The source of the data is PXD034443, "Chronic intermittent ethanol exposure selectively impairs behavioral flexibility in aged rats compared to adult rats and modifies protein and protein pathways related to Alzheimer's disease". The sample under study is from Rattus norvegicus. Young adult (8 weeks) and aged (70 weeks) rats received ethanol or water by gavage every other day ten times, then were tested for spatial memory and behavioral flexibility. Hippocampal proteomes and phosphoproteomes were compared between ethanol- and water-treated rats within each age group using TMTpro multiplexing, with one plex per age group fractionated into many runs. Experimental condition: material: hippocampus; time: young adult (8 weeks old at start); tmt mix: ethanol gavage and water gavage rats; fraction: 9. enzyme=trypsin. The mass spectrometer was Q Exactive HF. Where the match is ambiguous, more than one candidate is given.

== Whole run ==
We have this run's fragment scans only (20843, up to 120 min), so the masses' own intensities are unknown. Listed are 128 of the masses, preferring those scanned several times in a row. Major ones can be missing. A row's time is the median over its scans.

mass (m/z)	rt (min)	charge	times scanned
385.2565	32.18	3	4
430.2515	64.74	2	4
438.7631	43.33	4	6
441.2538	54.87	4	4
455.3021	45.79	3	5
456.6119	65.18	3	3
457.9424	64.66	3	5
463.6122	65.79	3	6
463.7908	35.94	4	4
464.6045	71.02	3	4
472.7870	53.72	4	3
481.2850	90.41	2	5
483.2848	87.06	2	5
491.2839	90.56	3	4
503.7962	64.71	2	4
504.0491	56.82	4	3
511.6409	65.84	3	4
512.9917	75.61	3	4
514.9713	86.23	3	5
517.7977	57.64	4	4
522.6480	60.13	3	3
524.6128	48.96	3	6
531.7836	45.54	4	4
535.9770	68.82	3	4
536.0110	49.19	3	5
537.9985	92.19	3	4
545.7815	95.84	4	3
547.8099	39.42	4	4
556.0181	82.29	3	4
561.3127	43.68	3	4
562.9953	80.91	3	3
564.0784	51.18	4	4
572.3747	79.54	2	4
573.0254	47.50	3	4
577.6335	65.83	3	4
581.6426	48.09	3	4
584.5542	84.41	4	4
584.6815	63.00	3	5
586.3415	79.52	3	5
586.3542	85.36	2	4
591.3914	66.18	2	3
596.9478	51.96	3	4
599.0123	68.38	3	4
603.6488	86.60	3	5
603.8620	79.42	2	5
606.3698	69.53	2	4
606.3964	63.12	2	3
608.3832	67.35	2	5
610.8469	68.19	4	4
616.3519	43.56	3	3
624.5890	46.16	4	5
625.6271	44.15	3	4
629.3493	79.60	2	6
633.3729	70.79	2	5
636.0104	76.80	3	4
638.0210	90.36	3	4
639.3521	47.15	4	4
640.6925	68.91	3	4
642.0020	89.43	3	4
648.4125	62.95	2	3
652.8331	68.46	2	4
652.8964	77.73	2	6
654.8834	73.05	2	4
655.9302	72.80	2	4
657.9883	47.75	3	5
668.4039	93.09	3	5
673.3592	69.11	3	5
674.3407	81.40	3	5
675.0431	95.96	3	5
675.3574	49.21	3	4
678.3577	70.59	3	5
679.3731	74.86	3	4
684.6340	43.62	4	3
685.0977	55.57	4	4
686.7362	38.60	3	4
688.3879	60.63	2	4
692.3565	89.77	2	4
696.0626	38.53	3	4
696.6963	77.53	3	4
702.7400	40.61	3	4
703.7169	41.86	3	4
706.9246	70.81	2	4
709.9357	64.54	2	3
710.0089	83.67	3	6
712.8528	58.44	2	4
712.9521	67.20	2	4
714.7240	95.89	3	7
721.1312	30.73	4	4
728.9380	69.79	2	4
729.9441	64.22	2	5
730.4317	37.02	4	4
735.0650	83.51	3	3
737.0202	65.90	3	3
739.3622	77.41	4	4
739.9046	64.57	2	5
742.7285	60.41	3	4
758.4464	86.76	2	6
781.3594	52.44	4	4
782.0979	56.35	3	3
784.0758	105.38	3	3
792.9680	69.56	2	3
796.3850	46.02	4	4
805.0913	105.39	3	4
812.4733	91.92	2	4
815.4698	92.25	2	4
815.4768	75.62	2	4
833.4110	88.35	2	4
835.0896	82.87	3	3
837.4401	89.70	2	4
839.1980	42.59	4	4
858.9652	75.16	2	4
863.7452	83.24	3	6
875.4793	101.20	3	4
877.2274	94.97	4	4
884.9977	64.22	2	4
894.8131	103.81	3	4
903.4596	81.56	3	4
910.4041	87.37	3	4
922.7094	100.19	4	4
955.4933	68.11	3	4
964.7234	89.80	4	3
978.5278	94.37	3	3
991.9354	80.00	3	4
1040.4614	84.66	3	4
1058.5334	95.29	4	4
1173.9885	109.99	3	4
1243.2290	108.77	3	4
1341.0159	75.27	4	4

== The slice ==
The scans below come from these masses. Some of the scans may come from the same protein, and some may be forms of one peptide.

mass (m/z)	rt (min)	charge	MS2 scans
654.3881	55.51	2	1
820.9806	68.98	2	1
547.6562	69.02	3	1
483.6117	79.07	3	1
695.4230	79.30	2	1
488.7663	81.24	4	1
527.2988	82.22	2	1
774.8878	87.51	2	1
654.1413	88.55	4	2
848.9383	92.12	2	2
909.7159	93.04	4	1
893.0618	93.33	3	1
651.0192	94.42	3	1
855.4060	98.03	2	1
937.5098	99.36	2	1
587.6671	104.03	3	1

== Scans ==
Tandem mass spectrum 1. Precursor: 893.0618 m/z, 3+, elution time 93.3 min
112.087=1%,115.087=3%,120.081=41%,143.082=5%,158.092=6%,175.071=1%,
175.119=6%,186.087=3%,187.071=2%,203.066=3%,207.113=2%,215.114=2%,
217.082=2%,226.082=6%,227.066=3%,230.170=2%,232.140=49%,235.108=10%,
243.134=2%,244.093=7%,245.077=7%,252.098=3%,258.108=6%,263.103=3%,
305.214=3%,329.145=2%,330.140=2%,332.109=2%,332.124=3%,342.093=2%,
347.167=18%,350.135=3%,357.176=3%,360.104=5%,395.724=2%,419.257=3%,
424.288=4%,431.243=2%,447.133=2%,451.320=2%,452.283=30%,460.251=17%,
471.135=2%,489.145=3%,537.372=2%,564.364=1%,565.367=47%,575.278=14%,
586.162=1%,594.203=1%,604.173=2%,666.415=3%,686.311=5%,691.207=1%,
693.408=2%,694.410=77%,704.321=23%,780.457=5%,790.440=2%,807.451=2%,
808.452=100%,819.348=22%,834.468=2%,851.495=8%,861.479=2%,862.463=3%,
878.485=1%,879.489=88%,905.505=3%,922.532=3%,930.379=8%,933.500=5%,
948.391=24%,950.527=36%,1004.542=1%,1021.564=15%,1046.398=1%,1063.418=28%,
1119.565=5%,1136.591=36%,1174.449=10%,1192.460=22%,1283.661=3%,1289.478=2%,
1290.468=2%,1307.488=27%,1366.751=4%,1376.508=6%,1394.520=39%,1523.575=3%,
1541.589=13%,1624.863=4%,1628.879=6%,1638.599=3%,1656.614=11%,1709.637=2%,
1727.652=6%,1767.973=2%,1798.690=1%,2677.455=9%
Candidates: {"[+304.2071]-FLENAAADFSDEDEDEDIDGR": "very strong"}
Protein: Striatin (Strn, P70483)
Assigned peaks: 112.087 [Imm-R-NH3], 115.087 [internal AA-CO], 120.081 [Imm-F], 143.082 [internal AA], 158.092 [y1-NH3], 175.071 [internal SD-CO], 175.119 [y1], 186.087 [internal NA], 187.071 [internal AD], 203.066 [internal SD], 207.113 [internal FS-CO], 215.114 [y2-NH3], 217.082 [internal DE-CO], 226.082 [internal EN-H2O], 227.066 [internal DE-H2O], 232.140 [y2], 235.108 [internal FS], 243.134 [internal LE], 244.093 [internal EN], 245.077 [internal DE], 258.108 [internal AAD], 263.103 [internal DF], 305.214 [intact tag], 329.145 [internal AAAD], 330.140 [y3-NH3], 332.109 [internal SDE], 332.124 [internal DFS-H2O], 342.093 [internal DED-H2O], 347.167 [y3], 350.135 [internal DFS], 357.176 [internal LEN], 360.104 [internal DED], 424.288 [a1], 447.133 [internal SDED], 452.283 [b1], 460.251 [y4], 489.145 [internal DEDE], 537.372 [a2], 565.367 [b2], 575.278 [y5], 666.415 [a3], 686.311 [y6-H2O], 694.410 [b3], 704.321 [y6], 780.457 [a4], 790.440 [b4-H2O], 808.452 [b4], 819.348 [y7], 851.495 [a5], 861.479 [b5-H2O], 862.463 [b5-NH3], 879.489 [b5], 922.532 [a6], 930.379 [y8-H2O], 933.500 [b6-NH3], 948.391 [y8], 950.527 [b6], 1004.542 [b7-NH3], 1021.564 [b7], 1046.398 [y9-NH3], 1063.418 [y9], 1119.565 [b8-NH3], 1136.591 [b8], 1174.449 [y10-H2O], 1192.460 [y10], 1283.661 [b9], 1289.478 [y11-H2O], 1290.468 [y11-NH3], 1307.488 [y11], 1376.508 [y12-H2O], 1394.520 [y12], 1523.575 [y13-H2O], 1541.589 [y13], 1638.599 [y14-H2O], 1656.614 [y14], 1709.637 [y15-H2O], 1727.652 [y15], 1798.690 [y16]

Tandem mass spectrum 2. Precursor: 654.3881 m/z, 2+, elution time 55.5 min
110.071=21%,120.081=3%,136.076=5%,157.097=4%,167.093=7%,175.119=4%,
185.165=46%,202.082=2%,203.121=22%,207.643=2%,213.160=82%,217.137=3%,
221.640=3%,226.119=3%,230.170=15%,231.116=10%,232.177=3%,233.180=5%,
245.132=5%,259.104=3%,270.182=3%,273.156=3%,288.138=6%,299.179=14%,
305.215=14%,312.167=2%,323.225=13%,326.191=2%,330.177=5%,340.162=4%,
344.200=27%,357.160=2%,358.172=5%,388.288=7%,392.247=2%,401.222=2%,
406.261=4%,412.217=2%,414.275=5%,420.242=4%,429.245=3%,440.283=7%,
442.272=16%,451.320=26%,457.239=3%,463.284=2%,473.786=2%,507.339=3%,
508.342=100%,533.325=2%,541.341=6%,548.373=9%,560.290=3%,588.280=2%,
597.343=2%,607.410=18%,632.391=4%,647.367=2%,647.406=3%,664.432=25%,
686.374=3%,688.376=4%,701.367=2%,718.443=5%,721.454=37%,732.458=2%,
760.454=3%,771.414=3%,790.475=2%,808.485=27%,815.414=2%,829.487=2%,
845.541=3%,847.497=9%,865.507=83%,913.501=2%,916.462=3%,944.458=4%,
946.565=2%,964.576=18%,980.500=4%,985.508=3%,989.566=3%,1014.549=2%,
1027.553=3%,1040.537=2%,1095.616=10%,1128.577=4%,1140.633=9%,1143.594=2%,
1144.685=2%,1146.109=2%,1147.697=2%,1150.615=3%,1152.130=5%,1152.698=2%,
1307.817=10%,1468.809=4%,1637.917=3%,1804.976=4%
Candidates: {"VIMVGSGGVGK[+304.2071]": "very strong"}
Protein: Ras-related protein Ral-A (Rala, P63322) (or a close relative)
Assigned peaks: 157.097 [internal VG], 185.165 [a2], 202.082 [internal GSG], 203.121 [internal MV-CO], 213.160 [b2], 217.137 [internal IM-CO], 231.116 [internal MV], 245.132 [internal IM], 259.104 [internal GSGG], 288.138 [internal MVG], 305.215 [intact tag], 326.191 [b3-H2O], 344.200 [b3], 401.222 [internal IMVG], 451.320 [y1], 473.786 [y8-H2O++], 508.342 [y2], 607.410 [y3], 647.406 [y4-NH3], 664.432 [y4], 701.367 [b8], 721.454 [y5], 790.475 [y6-H2O], 808.485 [y6], 847.497 [y7-H2O], 865.507 [y7], 946.565 [y8-H2O], 964.576 [y8], 1095.616 [y9]

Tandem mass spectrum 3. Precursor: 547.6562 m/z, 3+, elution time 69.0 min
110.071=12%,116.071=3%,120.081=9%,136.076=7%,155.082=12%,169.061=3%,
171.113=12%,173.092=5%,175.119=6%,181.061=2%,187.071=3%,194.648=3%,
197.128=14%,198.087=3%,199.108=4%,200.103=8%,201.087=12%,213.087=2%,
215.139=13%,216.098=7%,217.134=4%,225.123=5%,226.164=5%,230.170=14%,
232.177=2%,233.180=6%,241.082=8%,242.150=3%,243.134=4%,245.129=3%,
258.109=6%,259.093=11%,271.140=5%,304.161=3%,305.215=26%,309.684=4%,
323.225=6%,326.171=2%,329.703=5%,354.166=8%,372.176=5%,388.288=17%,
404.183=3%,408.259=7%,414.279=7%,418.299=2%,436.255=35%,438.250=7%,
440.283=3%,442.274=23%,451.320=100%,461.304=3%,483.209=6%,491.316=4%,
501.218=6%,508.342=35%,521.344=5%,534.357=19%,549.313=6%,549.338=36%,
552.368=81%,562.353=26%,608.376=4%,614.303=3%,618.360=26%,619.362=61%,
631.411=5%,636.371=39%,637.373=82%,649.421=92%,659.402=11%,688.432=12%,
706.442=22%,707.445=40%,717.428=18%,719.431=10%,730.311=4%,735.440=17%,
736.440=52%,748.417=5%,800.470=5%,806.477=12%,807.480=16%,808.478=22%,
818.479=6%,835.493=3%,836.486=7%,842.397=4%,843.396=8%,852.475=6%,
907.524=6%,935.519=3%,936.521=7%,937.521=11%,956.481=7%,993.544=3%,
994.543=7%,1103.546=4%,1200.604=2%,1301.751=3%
Candidates: {"[+304.2071]-MISVAEGPTK[+304.2071]": "very strong"}
Protein: MTOR-associated protein MEAK7 (Meak7, A0ABK0LQB5)
Assigned peaks: 226.164 [y1++], 258.109 [internal AEG], 305.215 [intact tag], 408.259 [a1], 436.255 [b1], 451.320 [y1], 521.344 [a2], 534.357 [y2-H2O], 549.338 [b2], 552.368 [y2], 608.376 [a3], 618.360 [b3-H2O], 631.411 [y3-H2O], 636.371 [b3], 649.421 [y3], 688.432 [y4-H2O], 706.442 [y4], 707.445 [a4], 717.428 [b4-H2O], 735.440 [b4], 806.477 [b5], 835.493 [y5], 907.524 [a6], 935.519 [b6]

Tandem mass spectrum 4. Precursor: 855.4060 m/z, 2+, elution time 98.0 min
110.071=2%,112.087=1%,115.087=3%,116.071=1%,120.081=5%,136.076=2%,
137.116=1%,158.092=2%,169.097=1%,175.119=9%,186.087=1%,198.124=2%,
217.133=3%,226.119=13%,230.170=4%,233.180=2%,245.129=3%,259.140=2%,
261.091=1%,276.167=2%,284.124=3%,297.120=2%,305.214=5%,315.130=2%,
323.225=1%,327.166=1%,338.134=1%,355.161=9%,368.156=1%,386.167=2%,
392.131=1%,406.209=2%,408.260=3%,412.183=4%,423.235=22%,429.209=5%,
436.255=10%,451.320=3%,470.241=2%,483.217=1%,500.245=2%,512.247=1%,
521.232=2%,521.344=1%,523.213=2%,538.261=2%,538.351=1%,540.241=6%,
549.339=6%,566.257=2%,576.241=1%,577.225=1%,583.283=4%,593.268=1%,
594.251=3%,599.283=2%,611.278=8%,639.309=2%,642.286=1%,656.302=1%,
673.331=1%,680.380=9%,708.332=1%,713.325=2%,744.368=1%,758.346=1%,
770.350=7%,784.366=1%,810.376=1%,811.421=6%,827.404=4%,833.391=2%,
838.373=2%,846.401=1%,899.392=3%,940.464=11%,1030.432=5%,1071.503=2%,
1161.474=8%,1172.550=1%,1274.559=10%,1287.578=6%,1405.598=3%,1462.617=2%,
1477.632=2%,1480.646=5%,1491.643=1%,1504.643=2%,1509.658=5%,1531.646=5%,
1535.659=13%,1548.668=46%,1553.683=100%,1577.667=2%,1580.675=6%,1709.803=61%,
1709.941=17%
Candidates: {"[+304.2071]-MIMMEMTDFTR": "very strong"}
Protein: Catenin alpha-2 (Ctnna2, A0ABK0LEF9)
Assigned peaks: 112.087 [Imm-R-NH3], 120.081 [Imm-F], 158.092 [y1-NH3], 175.119 [y1], 259.140 [y2-NH3], 276.167 [y2], 305.214 [intact tag], 392.131 [internal MME], 406.209 [y3-NH3], 408.260 [a1], 423.235 [y3], 436.255 [b1], 521.232 [y4-NH3], 521.344 [a2], 538.261 [y4], 549.339 [b2], 639.309 [y5], 680.380 [b3], 770.350 [y6], 811.421 [b4], 846.401 [p-H2O++], 899.392 [y7], 940.464 [b5], 1030.432 [y8], 1071.503 [b6], 1161.474 [y9], 1172.550 [b7], 1274.559 [y10], 1287.578 [b8], 1709.803 [p]

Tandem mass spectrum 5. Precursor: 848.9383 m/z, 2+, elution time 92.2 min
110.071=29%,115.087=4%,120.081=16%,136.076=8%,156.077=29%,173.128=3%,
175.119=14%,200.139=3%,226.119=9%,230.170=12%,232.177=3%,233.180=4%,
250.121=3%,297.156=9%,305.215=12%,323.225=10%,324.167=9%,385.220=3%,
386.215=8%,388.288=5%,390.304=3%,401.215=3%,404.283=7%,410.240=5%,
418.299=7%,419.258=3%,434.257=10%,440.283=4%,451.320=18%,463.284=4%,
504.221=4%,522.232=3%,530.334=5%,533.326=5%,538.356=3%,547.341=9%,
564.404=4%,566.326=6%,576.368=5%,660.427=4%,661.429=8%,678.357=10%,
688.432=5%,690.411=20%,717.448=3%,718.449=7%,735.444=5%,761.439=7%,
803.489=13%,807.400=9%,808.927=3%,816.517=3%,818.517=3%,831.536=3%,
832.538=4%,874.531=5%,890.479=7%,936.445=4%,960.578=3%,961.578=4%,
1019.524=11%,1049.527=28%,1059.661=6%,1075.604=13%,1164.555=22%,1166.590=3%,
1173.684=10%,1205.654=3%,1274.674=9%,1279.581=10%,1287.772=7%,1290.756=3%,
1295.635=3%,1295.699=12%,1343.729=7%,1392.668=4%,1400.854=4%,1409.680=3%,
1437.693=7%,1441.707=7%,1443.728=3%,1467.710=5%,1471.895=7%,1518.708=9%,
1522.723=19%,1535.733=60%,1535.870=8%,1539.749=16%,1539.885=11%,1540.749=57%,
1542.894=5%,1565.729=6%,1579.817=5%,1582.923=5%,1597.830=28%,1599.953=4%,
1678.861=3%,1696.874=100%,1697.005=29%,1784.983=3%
Candidates: {"[+304.2071]-LDDIEEFENIR": "very strong"}
Protein: Anaphase-promoting complex subunit CDC26 (Cdc26, Q6YDN7)
Assigned peaks: 120.081 [Imm-F], 175.119 [y1], 305.215 [intact tag], 385.220 [y3-NH3], 390.304 [a1], 418.299 [b1], 533.326 [b2], 678.357 [y5], 761.439 [b4], 807.400 [y6], 890.479 [b5], 936.445 [y7], 1019.524 [b6], 1049.527 [y8], 1164.555 [y9], 1166.590 [b7], 1279.581 [y10], 1295.635 [b8], 1409.680 [b9], 1696.874 [p]

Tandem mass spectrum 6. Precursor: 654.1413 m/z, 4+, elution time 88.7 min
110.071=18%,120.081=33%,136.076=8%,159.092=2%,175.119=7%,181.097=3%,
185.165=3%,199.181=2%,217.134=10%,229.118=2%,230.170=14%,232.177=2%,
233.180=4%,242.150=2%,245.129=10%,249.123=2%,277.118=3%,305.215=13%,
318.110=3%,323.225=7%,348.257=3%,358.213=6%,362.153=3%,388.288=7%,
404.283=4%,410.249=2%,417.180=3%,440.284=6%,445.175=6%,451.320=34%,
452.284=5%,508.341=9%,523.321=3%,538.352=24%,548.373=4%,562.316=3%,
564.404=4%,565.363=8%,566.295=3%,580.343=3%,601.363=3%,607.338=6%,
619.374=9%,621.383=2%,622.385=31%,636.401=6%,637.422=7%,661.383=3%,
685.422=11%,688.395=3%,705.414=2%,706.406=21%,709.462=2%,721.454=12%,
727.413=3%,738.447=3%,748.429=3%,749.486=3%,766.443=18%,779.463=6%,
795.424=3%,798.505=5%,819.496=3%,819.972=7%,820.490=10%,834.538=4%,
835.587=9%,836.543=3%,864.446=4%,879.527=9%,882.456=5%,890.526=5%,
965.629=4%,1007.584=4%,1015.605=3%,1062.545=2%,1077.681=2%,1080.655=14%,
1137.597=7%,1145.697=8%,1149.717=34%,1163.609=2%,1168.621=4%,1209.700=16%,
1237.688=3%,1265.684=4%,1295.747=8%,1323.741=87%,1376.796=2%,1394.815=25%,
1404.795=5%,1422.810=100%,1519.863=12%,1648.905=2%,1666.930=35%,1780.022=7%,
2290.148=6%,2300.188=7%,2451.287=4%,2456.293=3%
Candidates: {"[+304.2071]-VK[+304.2071]EDENVPFLLVGNK[+304.2071]": "very strong"}
Protein: Ras-related protein Ral-A (Rala, P63322)
Assigned peaks: 120.081 [Imm-F], 217.134 [internal PF-CO], 245.129 [internal PF], 305.215 [intact tag], 358.213 [internal PFL], 404.283 [b1], 451.320 [y1], 565.363 [y2], 622.385 [y3], 721.454 [y4], 834.538 [y5], 965.629 [b3], 1080.655 [b4], 1209.700 [b5], 1295.747 [a6], 1323.741 [b6], 1394.815 [a7], 1404.795 [b7-H2O], 1422.810 [b7], 1519.863 [b8], 1666.930 [b9], 1780.022 [b10]

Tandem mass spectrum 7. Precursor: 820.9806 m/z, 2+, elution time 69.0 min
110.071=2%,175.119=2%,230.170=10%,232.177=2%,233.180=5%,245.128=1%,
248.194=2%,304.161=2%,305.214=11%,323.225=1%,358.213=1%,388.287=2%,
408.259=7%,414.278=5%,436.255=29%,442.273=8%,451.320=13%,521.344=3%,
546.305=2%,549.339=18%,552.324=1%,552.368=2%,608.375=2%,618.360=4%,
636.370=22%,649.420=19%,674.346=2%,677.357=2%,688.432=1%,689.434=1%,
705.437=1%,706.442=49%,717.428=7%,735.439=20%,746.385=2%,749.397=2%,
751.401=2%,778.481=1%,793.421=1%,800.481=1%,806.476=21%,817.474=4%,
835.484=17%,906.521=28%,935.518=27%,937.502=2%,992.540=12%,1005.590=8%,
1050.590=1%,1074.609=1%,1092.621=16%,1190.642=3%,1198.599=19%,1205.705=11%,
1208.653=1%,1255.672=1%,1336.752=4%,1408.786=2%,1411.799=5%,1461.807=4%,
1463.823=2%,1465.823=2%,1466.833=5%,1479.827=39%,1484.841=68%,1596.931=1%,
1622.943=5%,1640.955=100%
The same neutral mass as scan 3, at another charge and at about the same time. Recurring here: scan 3's b4, b5, b6, y1, y2, y3, y4 and y5.
Candidates: {"[+304.2071]-MISVAEGPTK[+304.2071]": "very strong"}
Protein: MTOR-associated protein MEAK7 (Meak7, A0ABK0LQB5)
Assigned peaks: 305.214 [intact tag], 408.259 [a1], 436.255 [b1], 451.320 [y1], 521.344 [a2], 549.339 [b2], 552.368 [y2], 608.375 [a3], 618.360 [b3-H2O], 636.370 [b3], 649.420 [y3], 688.432 [y4-H2O], 706.442 [y4], 717.428 [b4-H2O], 735.439 [b4], 778.481 [a5], 806.476 [b5], 817.474 [y5-H2O], 835.484 [y5], 906.521 [y6], 935.518 [b6], 992.540 [b7], 1005.590 [y7], 1074.609 [y8-H2O], 1092.621 [y8], 1190.642 [b9], 1205.705 [y9], 1640.955 [p]

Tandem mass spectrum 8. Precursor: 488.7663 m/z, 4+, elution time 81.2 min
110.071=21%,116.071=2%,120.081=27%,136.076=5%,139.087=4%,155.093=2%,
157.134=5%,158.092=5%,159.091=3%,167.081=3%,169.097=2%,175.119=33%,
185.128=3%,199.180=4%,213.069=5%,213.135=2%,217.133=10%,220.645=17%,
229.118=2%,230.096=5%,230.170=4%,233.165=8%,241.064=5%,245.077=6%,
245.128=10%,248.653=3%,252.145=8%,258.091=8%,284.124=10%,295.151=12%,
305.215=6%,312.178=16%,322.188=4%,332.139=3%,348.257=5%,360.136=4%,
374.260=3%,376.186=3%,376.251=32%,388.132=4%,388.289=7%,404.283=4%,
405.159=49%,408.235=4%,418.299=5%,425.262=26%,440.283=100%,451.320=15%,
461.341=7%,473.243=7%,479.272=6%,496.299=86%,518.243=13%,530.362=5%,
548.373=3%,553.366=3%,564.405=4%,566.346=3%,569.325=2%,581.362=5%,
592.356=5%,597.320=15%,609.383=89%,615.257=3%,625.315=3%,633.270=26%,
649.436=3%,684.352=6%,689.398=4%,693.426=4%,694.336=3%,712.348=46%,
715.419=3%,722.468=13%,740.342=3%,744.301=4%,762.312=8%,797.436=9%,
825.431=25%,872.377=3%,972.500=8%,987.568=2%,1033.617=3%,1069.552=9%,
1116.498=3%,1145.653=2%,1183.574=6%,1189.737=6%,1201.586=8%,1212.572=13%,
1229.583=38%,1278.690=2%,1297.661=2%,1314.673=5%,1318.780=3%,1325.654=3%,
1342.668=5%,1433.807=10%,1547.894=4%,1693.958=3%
Candidates: {"[+304.2071]-C[+57.0215]PFIDEYILALHR as its M+1 isotope": "very strong"}
Protein: Calcium/calmodulin-dependent protein kinase kinase 1 (Camkk1, P97756)
Assigned peaks: 110.071 [Imm-H], 120.081 [Imm-F], 136.076 [Imm-Y], 158.092 [y1-NH3], 175.119 [y1], 213.135 [y3++], 248.653 [y4++], 295.151 [y2-NH3], 305.215 [intact tag], 312.178 [y2], 322.188 [internal ALH], 376.186 [internal FID], 408.235 [y3-NH3], 425.262 [y3], 479.272 [y4-NH3], 496.299 [y4], 592.356 [y5-NH3], 609.383 [y5], 722.468 [y6], 1201.586 [a7], 1229.583 [b7], 1314.673 [a8], 1342.668 [b8]

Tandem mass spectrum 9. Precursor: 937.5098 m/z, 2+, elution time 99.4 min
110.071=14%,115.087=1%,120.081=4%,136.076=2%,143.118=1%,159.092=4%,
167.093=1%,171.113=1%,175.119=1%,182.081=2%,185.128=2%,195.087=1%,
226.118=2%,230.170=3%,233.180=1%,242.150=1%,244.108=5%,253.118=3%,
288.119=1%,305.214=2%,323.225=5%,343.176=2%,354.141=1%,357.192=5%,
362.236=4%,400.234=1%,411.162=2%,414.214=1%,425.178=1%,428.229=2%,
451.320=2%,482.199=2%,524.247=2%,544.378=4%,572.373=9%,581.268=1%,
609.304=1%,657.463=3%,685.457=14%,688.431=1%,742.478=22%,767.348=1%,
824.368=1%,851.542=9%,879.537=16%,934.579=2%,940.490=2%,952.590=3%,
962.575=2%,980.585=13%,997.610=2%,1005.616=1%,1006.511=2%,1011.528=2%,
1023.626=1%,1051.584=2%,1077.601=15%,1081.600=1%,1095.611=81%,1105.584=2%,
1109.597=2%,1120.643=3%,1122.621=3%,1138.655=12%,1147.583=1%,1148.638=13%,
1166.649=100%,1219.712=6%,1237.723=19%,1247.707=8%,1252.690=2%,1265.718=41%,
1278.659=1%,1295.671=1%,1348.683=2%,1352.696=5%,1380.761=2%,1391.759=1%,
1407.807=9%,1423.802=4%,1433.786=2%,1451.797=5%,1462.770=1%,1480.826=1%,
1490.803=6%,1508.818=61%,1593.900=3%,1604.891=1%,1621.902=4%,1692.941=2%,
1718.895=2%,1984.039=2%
Candidates: {"[+304.2071]-GPLLGHTDAVWGLAY": "very strong"}
Protein: Striatin (Strn, P70483)
Assigned peaks: 110.071 [Imm-H], 136.076 [Imm-Y], 143.118 [internal LG-CO], 159.092 [Imm-W], 167.093 [internal GH-CO], 171.113 [internal LG], 182.081 [y1], 185.128 [internal LA], 195.087 [internal GH], 242.150 [internal GLA], 244.108 [internal WG], 253.118 [y2], 288.119 [internal TDA], 305.214 [intact tag], 343.176 [internal VWG], 354.141 [internal HTD], 357.192 [internal AVW], 362.236 [b1], 411.162 [internal GHTD], 414.214 [internal AVWG], 425.178 [internal HTDA], 428.229 [internal WGLA], 544.378 [a3], 572.373 [b3], 609.304 [y5], 657.463 [a4], 685.457 [b4], 742.478 [b5], 851.542 [a6], 879.537 [b6], 952.590 [a7], 962.575 [b7-H2O], 980.585 [b7], 1077.601 [b8-H2O], 1095.611 [b8], 1138.655 [a9], 1148.638 [b9-H2O], 1166.649 [b9], 1237.723 [a10], 1247.707 [b10-H2O], 1265.718 [b10], 1423.802 [a11], 1433.786 [b11-H2O], 1451.797 [b11], 1480.826 [a12], 1490.803 [b12-H2O], 1508.818 [b12], 1593.900 [a13], 1621.902 [b13], 1692.941 [b14]

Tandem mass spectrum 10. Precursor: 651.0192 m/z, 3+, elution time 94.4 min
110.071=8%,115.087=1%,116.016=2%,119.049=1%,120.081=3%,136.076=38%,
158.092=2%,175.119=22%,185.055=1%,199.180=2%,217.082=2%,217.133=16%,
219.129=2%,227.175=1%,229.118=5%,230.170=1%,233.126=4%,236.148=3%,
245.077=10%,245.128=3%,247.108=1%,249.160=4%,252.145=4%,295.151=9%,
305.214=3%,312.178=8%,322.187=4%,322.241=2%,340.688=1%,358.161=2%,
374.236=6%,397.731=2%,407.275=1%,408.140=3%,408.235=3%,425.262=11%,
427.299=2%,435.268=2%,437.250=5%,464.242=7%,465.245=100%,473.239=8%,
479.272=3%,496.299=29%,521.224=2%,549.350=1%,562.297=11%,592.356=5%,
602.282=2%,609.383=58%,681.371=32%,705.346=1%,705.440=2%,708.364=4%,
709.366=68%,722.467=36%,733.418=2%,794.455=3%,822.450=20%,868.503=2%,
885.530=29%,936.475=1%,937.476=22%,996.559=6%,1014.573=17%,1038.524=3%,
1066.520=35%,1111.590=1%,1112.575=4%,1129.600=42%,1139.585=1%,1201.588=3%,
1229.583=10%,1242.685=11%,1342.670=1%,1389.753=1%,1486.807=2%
Candidates: {"[+304.2071]-C[+57.0215]PFIDEYILALHR": "very strong"}
Protein: Calcium/calmodulin-dependent protein kinase kinase 1 (Camkk1, P97756)
Assigned peaks: 110.071 [Imm-H], 120.081 [Imm-F], 136.076 [Imm-Y], 158.092 [y1-NH3], 175.119 [y1], 199.180 [internal IL-CO], 217.082 [internal DE-CO], 217.133 [internal PF-CO], 227.175 [internal IL], 229.118 [internal ID], 245.077 [internal DE], 245.128 [internal PF], 295.151 [y2-NH3], 305.214 [intact tag], 312.178 [y2], 322.187 [internal ALH], 358.161 [internal IDE], 408.140 [internal DEY], 408.235 [y3-NH3], 425.262 [y3], 435.268 [internal LALH], 437.250 [a1], 465.245 [b1], 473.239 [internal PFID], 479.272 [y4-NH3], 496.299 [y4], 521.224 [internal IDEY], 562.297 [b2], 592.356 [y5-NH3], 602.282 [internal PFIDE], 609.383 [y5], 681.371 [a3], 705.440 [y6-NH3], 709.366 [b3], 722.467 [y6], 794.455 [a4], 822.450 [b4], 868.503 [y7-NH3], 885.530 [y7], 937.476 [b5], 996.559 [y8-H2O], 1014.573 [y8], 1038.524 [a6], 1066.520 [b6], 1111.590 [y9-H2O], 1112.575 [y9-NH3], 1129.600 [y9], 1201.588 [a7], 1229.583 [b7], 1242.685 [y10], 1342.670 [b8], 1389.753 [y11], 1486.807 [y12]

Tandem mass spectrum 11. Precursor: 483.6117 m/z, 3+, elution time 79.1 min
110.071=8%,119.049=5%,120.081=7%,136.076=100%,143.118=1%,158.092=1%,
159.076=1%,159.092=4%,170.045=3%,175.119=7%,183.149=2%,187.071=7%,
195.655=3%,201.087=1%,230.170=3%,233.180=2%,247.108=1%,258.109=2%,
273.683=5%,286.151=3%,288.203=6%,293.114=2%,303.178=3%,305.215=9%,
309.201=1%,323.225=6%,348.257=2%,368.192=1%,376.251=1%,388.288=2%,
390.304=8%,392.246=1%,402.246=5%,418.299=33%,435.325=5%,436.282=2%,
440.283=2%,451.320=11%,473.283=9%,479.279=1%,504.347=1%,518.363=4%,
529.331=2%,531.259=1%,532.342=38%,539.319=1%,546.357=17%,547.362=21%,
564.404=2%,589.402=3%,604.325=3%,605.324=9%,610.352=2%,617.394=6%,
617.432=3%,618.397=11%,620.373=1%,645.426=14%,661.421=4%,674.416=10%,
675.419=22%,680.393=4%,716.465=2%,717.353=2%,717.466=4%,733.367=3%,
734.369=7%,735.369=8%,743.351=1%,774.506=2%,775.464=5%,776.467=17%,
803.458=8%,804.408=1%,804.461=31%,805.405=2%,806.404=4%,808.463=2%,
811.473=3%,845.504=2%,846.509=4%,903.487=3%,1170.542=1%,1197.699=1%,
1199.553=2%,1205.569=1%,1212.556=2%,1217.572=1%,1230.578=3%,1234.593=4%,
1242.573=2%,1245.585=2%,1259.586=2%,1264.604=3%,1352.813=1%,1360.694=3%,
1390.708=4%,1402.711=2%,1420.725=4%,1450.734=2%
Candidates: {"[+304.2071]-INIAEMAVQR": "very strong"}
Protein: Contactin-associated protein 1 (Cntnap1, P97846)
Assigned peaks: 158.092 [y1-NH3], 175.119 [y1], 286.151 [y2-NH3], 303.178 [y2], 305.215 [intact tag], 390.304 [a1], 402.246 [y3], 418.299 [b1], 473.283 [y4], 504.347 [a2], 532.342 [b2], 604.325 [y5], 617.432 [a3], 645.426 [b3], 716.465 [b4], 733.367 [y6], 804.408 [y7], 845.504 [b5]

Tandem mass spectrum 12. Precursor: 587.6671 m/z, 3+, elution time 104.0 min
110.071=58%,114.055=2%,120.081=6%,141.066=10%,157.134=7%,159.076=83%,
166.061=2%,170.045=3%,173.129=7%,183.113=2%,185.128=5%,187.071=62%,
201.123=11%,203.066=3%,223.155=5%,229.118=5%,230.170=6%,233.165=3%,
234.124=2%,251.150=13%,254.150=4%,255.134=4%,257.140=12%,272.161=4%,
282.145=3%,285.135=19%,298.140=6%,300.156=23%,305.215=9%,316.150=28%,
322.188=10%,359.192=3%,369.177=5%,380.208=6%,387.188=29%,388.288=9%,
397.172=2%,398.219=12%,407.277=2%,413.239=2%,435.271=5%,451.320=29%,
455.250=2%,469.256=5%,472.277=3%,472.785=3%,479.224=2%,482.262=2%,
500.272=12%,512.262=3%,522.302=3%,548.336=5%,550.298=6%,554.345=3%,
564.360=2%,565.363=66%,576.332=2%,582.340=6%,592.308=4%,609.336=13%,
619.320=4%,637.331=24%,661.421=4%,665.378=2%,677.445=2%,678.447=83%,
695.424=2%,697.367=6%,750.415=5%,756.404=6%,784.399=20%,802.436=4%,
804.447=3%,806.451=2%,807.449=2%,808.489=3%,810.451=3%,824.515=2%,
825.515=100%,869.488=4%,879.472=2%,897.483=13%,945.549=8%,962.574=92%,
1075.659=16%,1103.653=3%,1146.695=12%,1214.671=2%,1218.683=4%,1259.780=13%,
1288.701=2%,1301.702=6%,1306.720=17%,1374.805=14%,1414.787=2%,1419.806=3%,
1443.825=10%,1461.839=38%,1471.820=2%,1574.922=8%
Candidates: {"DALSDLALHFLNK[+304.2071]": "very strong"}
Protein: T-complex protein 1 subunit delta (Cct4, Q7TPB1)
Assigned peaks: 110.071 [Imm-H], 120.081 [Imm-F], 157.134 [internal AL-CO], 159.076 [a2], 173.129 [internal LS-CO], 183.113 [internal LS-H2O], 185.128 [internal AL], 187.071 [b2], 201.123 [internal LS], 203.066 [internal SD], 223.155 [internal LH-CO], 229.118 [internal DL], 251.150 [internal LH], 257.140 [internal HF-CO], 272.161 [a3], 282.145 [b3-H2O], 285.135 [internal HF], 298.140 [internal LSD-H2O], 300.156 [b3], 305.215 [intact tag], 316.150 [internal LSD], 322.188 [internal ALH], 359.192 [a4], 369.177 [b4-H2O], 387.188 [b4], 398.219 [internal LHF], 413.239 [internal DLAL], 435.271 [internal LALH], 451.320 [y1], 469.256 [internal ALHF], 512.262 [internal HFLN], 548.336 [y2-NH3], 565.363 [y2], 661.421 [y3-NH3], 678.447 [y3], 808.489 [y4-NH3], 825.515 [y4], 945.549 [y5-NH3], 962.574 [y5], 1075.659 [y6], 1146.695 [y7], 1259.780 [y8], 1374.805 [y9], 1443.825 [y10-H2O], 1461.839 [y10], 1574.922 [y11]

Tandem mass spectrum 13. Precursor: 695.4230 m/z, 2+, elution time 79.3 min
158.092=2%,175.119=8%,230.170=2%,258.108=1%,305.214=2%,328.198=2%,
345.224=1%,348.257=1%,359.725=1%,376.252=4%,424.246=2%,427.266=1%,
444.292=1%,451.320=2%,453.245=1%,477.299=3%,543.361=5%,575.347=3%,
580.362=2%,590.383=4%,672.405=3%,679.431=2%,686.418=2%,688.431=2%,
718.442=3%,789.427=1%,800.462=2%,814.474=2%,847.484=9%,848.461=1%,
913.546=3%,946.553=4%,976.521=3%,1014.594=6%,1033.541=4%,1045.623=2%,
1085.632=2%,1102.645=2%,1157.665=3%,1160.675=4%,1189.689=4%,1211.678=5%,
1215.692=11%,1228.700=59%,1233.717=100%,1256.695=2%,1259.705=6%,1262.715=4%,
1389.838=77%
Candidates: {"[+304.2071]-ATLQEVVGLR": "very strong"}
Protein: Immunoglobulin superfamily member 8 (Igsf8, A0A8I6ANQ3)
Assigned peaks: 158.092 [y1-NH3], 175.119 [y1], 305.214 [intact tag], 328.198 [y3-NH3], 345.224 [y3], 348.257 [a1], 376.252 [b1], 427.266 [y4-NH3], 444.292 [y4], 477.299 [b2], 543.361 [y5], 590.383 [b3], 672.405 [y6], 686.418 [p-H2O++], 718.442 [b4], 800.462 [y7], 847.484 [b5], 913.546 [y8], 946.553 [b6], 1014.594 [y9], 1045.623 [b7], 1102.645 [b8], 1389.838 [p]

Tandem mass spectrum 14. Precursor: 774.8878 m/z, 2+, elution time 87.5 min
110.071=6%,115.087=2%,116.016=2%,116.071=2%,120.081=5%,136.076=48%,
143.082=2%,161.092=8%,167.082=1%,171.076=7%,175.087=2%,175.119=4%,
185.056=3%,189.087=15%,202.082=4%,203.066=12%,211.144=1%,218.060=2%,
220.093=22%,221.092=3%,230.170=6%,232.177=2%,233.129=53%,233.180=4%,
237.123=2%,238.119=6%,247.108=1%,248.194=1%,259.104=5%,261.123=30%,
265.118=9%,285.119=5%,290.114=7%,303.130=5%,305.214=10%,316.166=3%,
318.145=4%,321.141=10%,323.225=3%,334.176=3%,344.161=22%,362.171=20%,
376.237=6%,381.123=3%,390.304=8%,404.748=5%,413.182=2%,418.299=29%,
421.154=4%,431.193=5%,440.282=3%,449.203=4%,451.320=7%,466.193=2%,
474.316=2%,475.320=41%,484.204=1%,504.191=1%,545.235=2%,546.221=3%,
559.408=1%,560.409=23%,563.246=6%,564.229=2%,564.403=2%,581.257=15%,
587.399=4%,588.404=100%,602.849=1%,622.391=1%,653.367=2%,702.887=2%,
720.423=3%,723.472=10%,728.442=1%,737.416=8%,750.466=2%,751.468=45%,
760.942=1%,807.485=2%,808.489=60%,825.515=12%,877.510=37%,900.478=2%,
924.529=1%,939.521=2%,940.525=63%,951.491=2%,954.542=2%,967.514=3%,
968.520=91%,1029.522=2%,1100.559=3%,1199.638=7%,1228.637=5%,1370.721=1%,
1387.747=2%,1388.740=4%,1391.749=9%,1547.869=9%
Candidates: {"[+304.2071]-LGIYGC[+57.0215]PYTSN": "very strong"}
Protein: Contactin-associated protein 1 (Cntnap1, P97846)
Assigned peaks: 136.076 [Imm-Y], 161.092 [internal TS-CO], 171.076 [internal TS-H2O], 189.087 [internal TS], 202.082 [y2-H2O], 203.066 [y2-NH3], 218.060 [internal GC[+57.0215]], 220.093 [y2], 221.092 [internal YG], 233.129 [internal PY-CO], 237.123 [internal YT-CO], 247.108 [internal YT-H2O], 261.123 [internal PY], 265.118 [internal YT], 303.130 [y3-H2O], 305.214 [intact tag], 321.141 [y3], 334.176 [internal GIY], 344.161 [internal PYT-H2O], 362.171 [internal PYT], 381.123 [internal YGC[+57.0215]], 390.304 [a1], 418.299 [b1], 421.154 [internal C[+57.0215]PY], 449.203 [internal PYTS], 466.193 [y4-H2O], 475.320 [b2], 484.204 [y4], 560.409 [a3], 563.246 [y5-H2O], 564.229 [y5-NH3], 581.257 [y5], 588.404 [b3], 723.472 [a4], 751.468 [b4], 808.489 [b5], 940.525 [a6], 968.520 [b6], 1228.637 [b8]

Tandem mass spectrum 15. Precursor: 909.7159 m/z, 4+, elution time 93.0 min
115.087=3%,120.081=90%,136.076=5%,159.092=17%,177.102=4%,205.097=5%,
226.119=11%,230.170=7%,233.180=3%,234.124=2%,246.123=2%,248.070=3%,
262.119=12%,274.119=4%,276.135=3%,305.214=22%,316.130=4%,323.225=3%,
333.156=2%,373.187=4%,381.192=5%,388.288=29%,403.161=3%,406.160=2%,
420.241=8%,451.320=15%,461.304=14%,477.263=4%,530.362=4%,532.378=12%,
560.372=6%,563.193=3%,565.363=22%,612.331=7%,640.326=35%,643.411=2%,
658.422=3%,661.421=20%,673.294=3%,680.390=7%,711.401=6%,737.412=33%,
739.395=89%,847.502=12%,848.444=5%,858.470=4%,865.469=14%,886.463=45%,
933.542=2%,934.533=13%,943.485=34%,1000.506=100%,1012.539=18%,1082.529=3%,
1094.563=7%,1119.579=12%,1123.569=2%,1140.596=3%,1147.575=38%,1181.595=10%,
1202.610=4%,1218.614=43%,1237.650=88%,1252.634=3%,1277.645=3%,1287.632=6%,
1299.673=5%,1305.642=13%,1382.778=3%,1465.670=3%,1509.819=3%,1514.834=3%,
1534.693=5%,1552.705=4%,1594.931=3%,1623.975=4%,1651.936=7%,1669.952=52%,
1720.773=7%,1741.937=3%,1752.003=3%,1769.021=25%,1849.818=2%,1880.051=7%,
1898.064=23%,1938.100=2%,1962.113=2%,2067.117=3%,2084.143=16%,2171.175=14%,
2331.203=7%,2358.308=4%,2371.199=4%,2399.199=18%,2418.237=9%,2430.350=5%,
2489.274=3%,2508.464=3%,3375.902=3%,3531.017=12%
Candidates: {"[+304.2071]-DGYVFGGFASC[+57.0215]SWEVK[+304.2071]PQFQGDNK[+304.2071]": "very strong"}
Protein: MTOR-associated protein MEAK7 (Meak7, A0ABK0LQB5)
Assigned peaks: 120.081 [Imm-F], 136.076 [Imm-Y], 159.092 [Imm-W], 177.102 [internal FG-CO], 205.097 [internal FG], 226.119 [internal PQ], 246.123 [internal SW-CO], 248.070 [internal SC[+57.0215]], 262.119 [internal FGG], 274.119 [internal SW], 276.135 [internal QF], 305.214 [intact tag], 316.130 [internal WE], 333.156 [internal FQG], 373.187 [internal PQF], 403.161 [internal SWE], 420.241 [b1], 451.320 [y1], 477.263 [b2], 530.362 [internal K[+304.2071]P], 532.378 [internal VK[+304.2071]], 563.193 [internal C[+57.0215]SWE], 565.363 [y2], 612.331 [a3], 640.326 [b3], 643.411 [internal EVK[+304.2071]-H2O], 658.422 [internal K[+304.2071]PQ], 661.421 [internal EVK[+304.2071]], 673.294 [internal PQFQGD], 680.390 [y3], 711.401 [a4], 737.412 [y4], 739.395 [b4], 847.502 [internal WEVK[+304.2071]], 848.444 [y5-NH3], 858.470 [a5], 865.469 [y5], 886.463 [b5], 943.485 [b6], 1000.506 [b7], 1012.539 [y6], 1119.579 [a8], 1123.569 [y7-NH3], 1140.596 [y7], 1147.575 [b8], 1218.614 [b9], 1237.650 [y8], 1277.645 [a10], 1287.632 [b10-H2O], 1305.642 [b10], 1465.670 [b11], 1534.693 [b12-H2O], 1552.705 [b12], 1651.936 [y9-H2O], 1669.952 [y9], 1720.773 [b13-H2O], 1752.003 [y10-NH3], 1769.021 [y10], 1849.818 [b14-H2O], 1880.051 [y11-H2O], 1898.064 [y11], 2067.117 [y12-NH3], 2084.143 [y12], 2171.175 [y13], 2331.203 [y14], 2371.199 [a16], 2399.199 [b16], 2418.237 [y15], 2489.274 [y16]

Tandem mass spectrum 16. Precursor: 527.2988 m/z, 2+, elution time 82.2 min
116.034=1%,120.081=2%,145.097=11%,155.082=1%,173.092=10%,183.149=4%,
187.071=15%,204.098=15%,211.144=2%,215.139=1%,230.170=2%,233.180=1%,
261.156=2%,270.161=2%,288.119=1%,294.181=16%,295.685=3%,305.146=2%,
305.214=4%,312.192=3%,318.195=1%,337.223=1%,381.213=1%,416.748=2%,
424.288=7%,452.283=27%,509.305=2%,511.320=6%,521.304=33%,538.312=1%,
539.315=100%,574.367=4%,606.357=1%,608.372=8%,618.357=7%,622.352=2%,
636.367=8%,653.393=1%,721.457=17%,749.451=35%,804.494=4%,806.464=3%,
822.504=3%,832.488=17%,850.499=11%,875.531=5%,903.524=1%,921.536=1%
Candidates: {"[+304.2071]-FSPLTAN": "very strong"}
Protein: ATP synthase peripheral stalk subunit OSCP, mitochondrial (Atp5po, Q06647)
Assigned peaks: 116.034 [y1-NH3], 120.081 [Imm-F], 145.097 [internal TA-CO], 155.082 [internal TA-H2O], 173.092 [internal TA], 183.149 [internal PL-CO], 187.071 [y2-NH3], 204.098 [y2], 211.144 [internal PL], 215.139 [internal LT], 288.119 [y3-NH3], 294.181 [internal PLT-H2O], 305.146 [y3], 305.214 [intact tag], 312.192 [internal PLT], 424.288 [a1], 452.283 [b1], 511.320 [a2], 521.304 [b2-H2O], 539.315 [b2], 608.372 [a3], 618.357 [b3-H2O], 636.367 [b3], 721.457 [a4], 749.451 [b4], 822.504 [a5], 832.488 [b5-H2O], 850.499 [b5], 903.524 [b6-H2O], 921.536 [b6]

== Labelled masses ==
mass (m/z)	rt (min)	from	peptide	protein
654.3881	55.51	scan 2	VIMVGSGGVGK[+304.2071]	Rala (or a close relative)
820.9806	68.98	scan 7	[+304.2071]-MISVAEGPTK[+304.2071]	Meak7
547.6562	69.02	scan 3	[+304.2071]-MISVAEGPTK[+304.2071]	Meak7
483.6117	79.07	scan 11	[+304.2071]-INIAEMAVQR	Cntnap1
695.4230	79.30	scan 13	[+304.2071]-ATLQEVVGLR	Igsf8
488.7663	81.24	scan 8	[+304.2071]-C[+57.0215]PFIDEYILALHR as its M+1 isotope	Camkk1
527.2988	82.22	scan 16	[+304.2071]-FSPLTAN	Atp5po
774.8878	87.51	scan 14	[+304.2071]-LGIYGC[+57.0215]PYTSN	Cntnap1
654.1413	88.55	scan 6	[+304.2071]-VK[+304.2071]EDENVPFLLVGNK[+304.2071]	Rala
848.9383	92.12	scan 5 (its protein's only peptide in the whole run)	[+304.2071]-LDDIEEFENIR	Cdc26 (rests on one peptide)
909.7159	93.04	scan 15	[+304.2071]-DGYVFGGFASC[+57.0215]SWEVK[+304.2071]PQFQGDNK[+304.2071]	Meak7
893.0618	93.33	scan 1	[+304.2071]-FLENAAADFSDEDEDEDIDGR	Strn
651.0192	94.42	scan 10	[+304.2071]-C[+57.0215]PFIDEYILALHR	Camkk1
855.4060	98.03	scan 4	[+304.2071]-MIMMEMTDFTR	Ctnna2
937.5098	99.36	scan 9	[+304.2071]-GPLLGHTDAVWGLAY	Strn
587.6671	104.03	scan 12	DALSDLALHFLNK[+304.2071]	Cct4

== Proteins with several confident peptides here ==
- Scans 1 and 9: 2 peptides of Striatin (Strn, P70483). These scans cover residues 236-256 and 563-577 of its 780 residues.
- Scans 2 and 6: 2 peptides of Ras-related protein Ral-A (Rala, P63322). These scans cover residues 17-27 and 114-128 of its 206 residues. 1 of the peptides could also come from a close relative.
- Scans 3, 7 and 15: 2 peptides of MTOR-associated protein MEAK7 (Meak7, A0ABK0LQB5). These scans cover residues 111-120 and 371-394 of its 528 residues.
- Scans 11 and 14: 2 peptides of Contactin-associated protein 1 (Cntnap1, P97846). These scans cover residues 164-174 and 333-342 of its 1381 residues.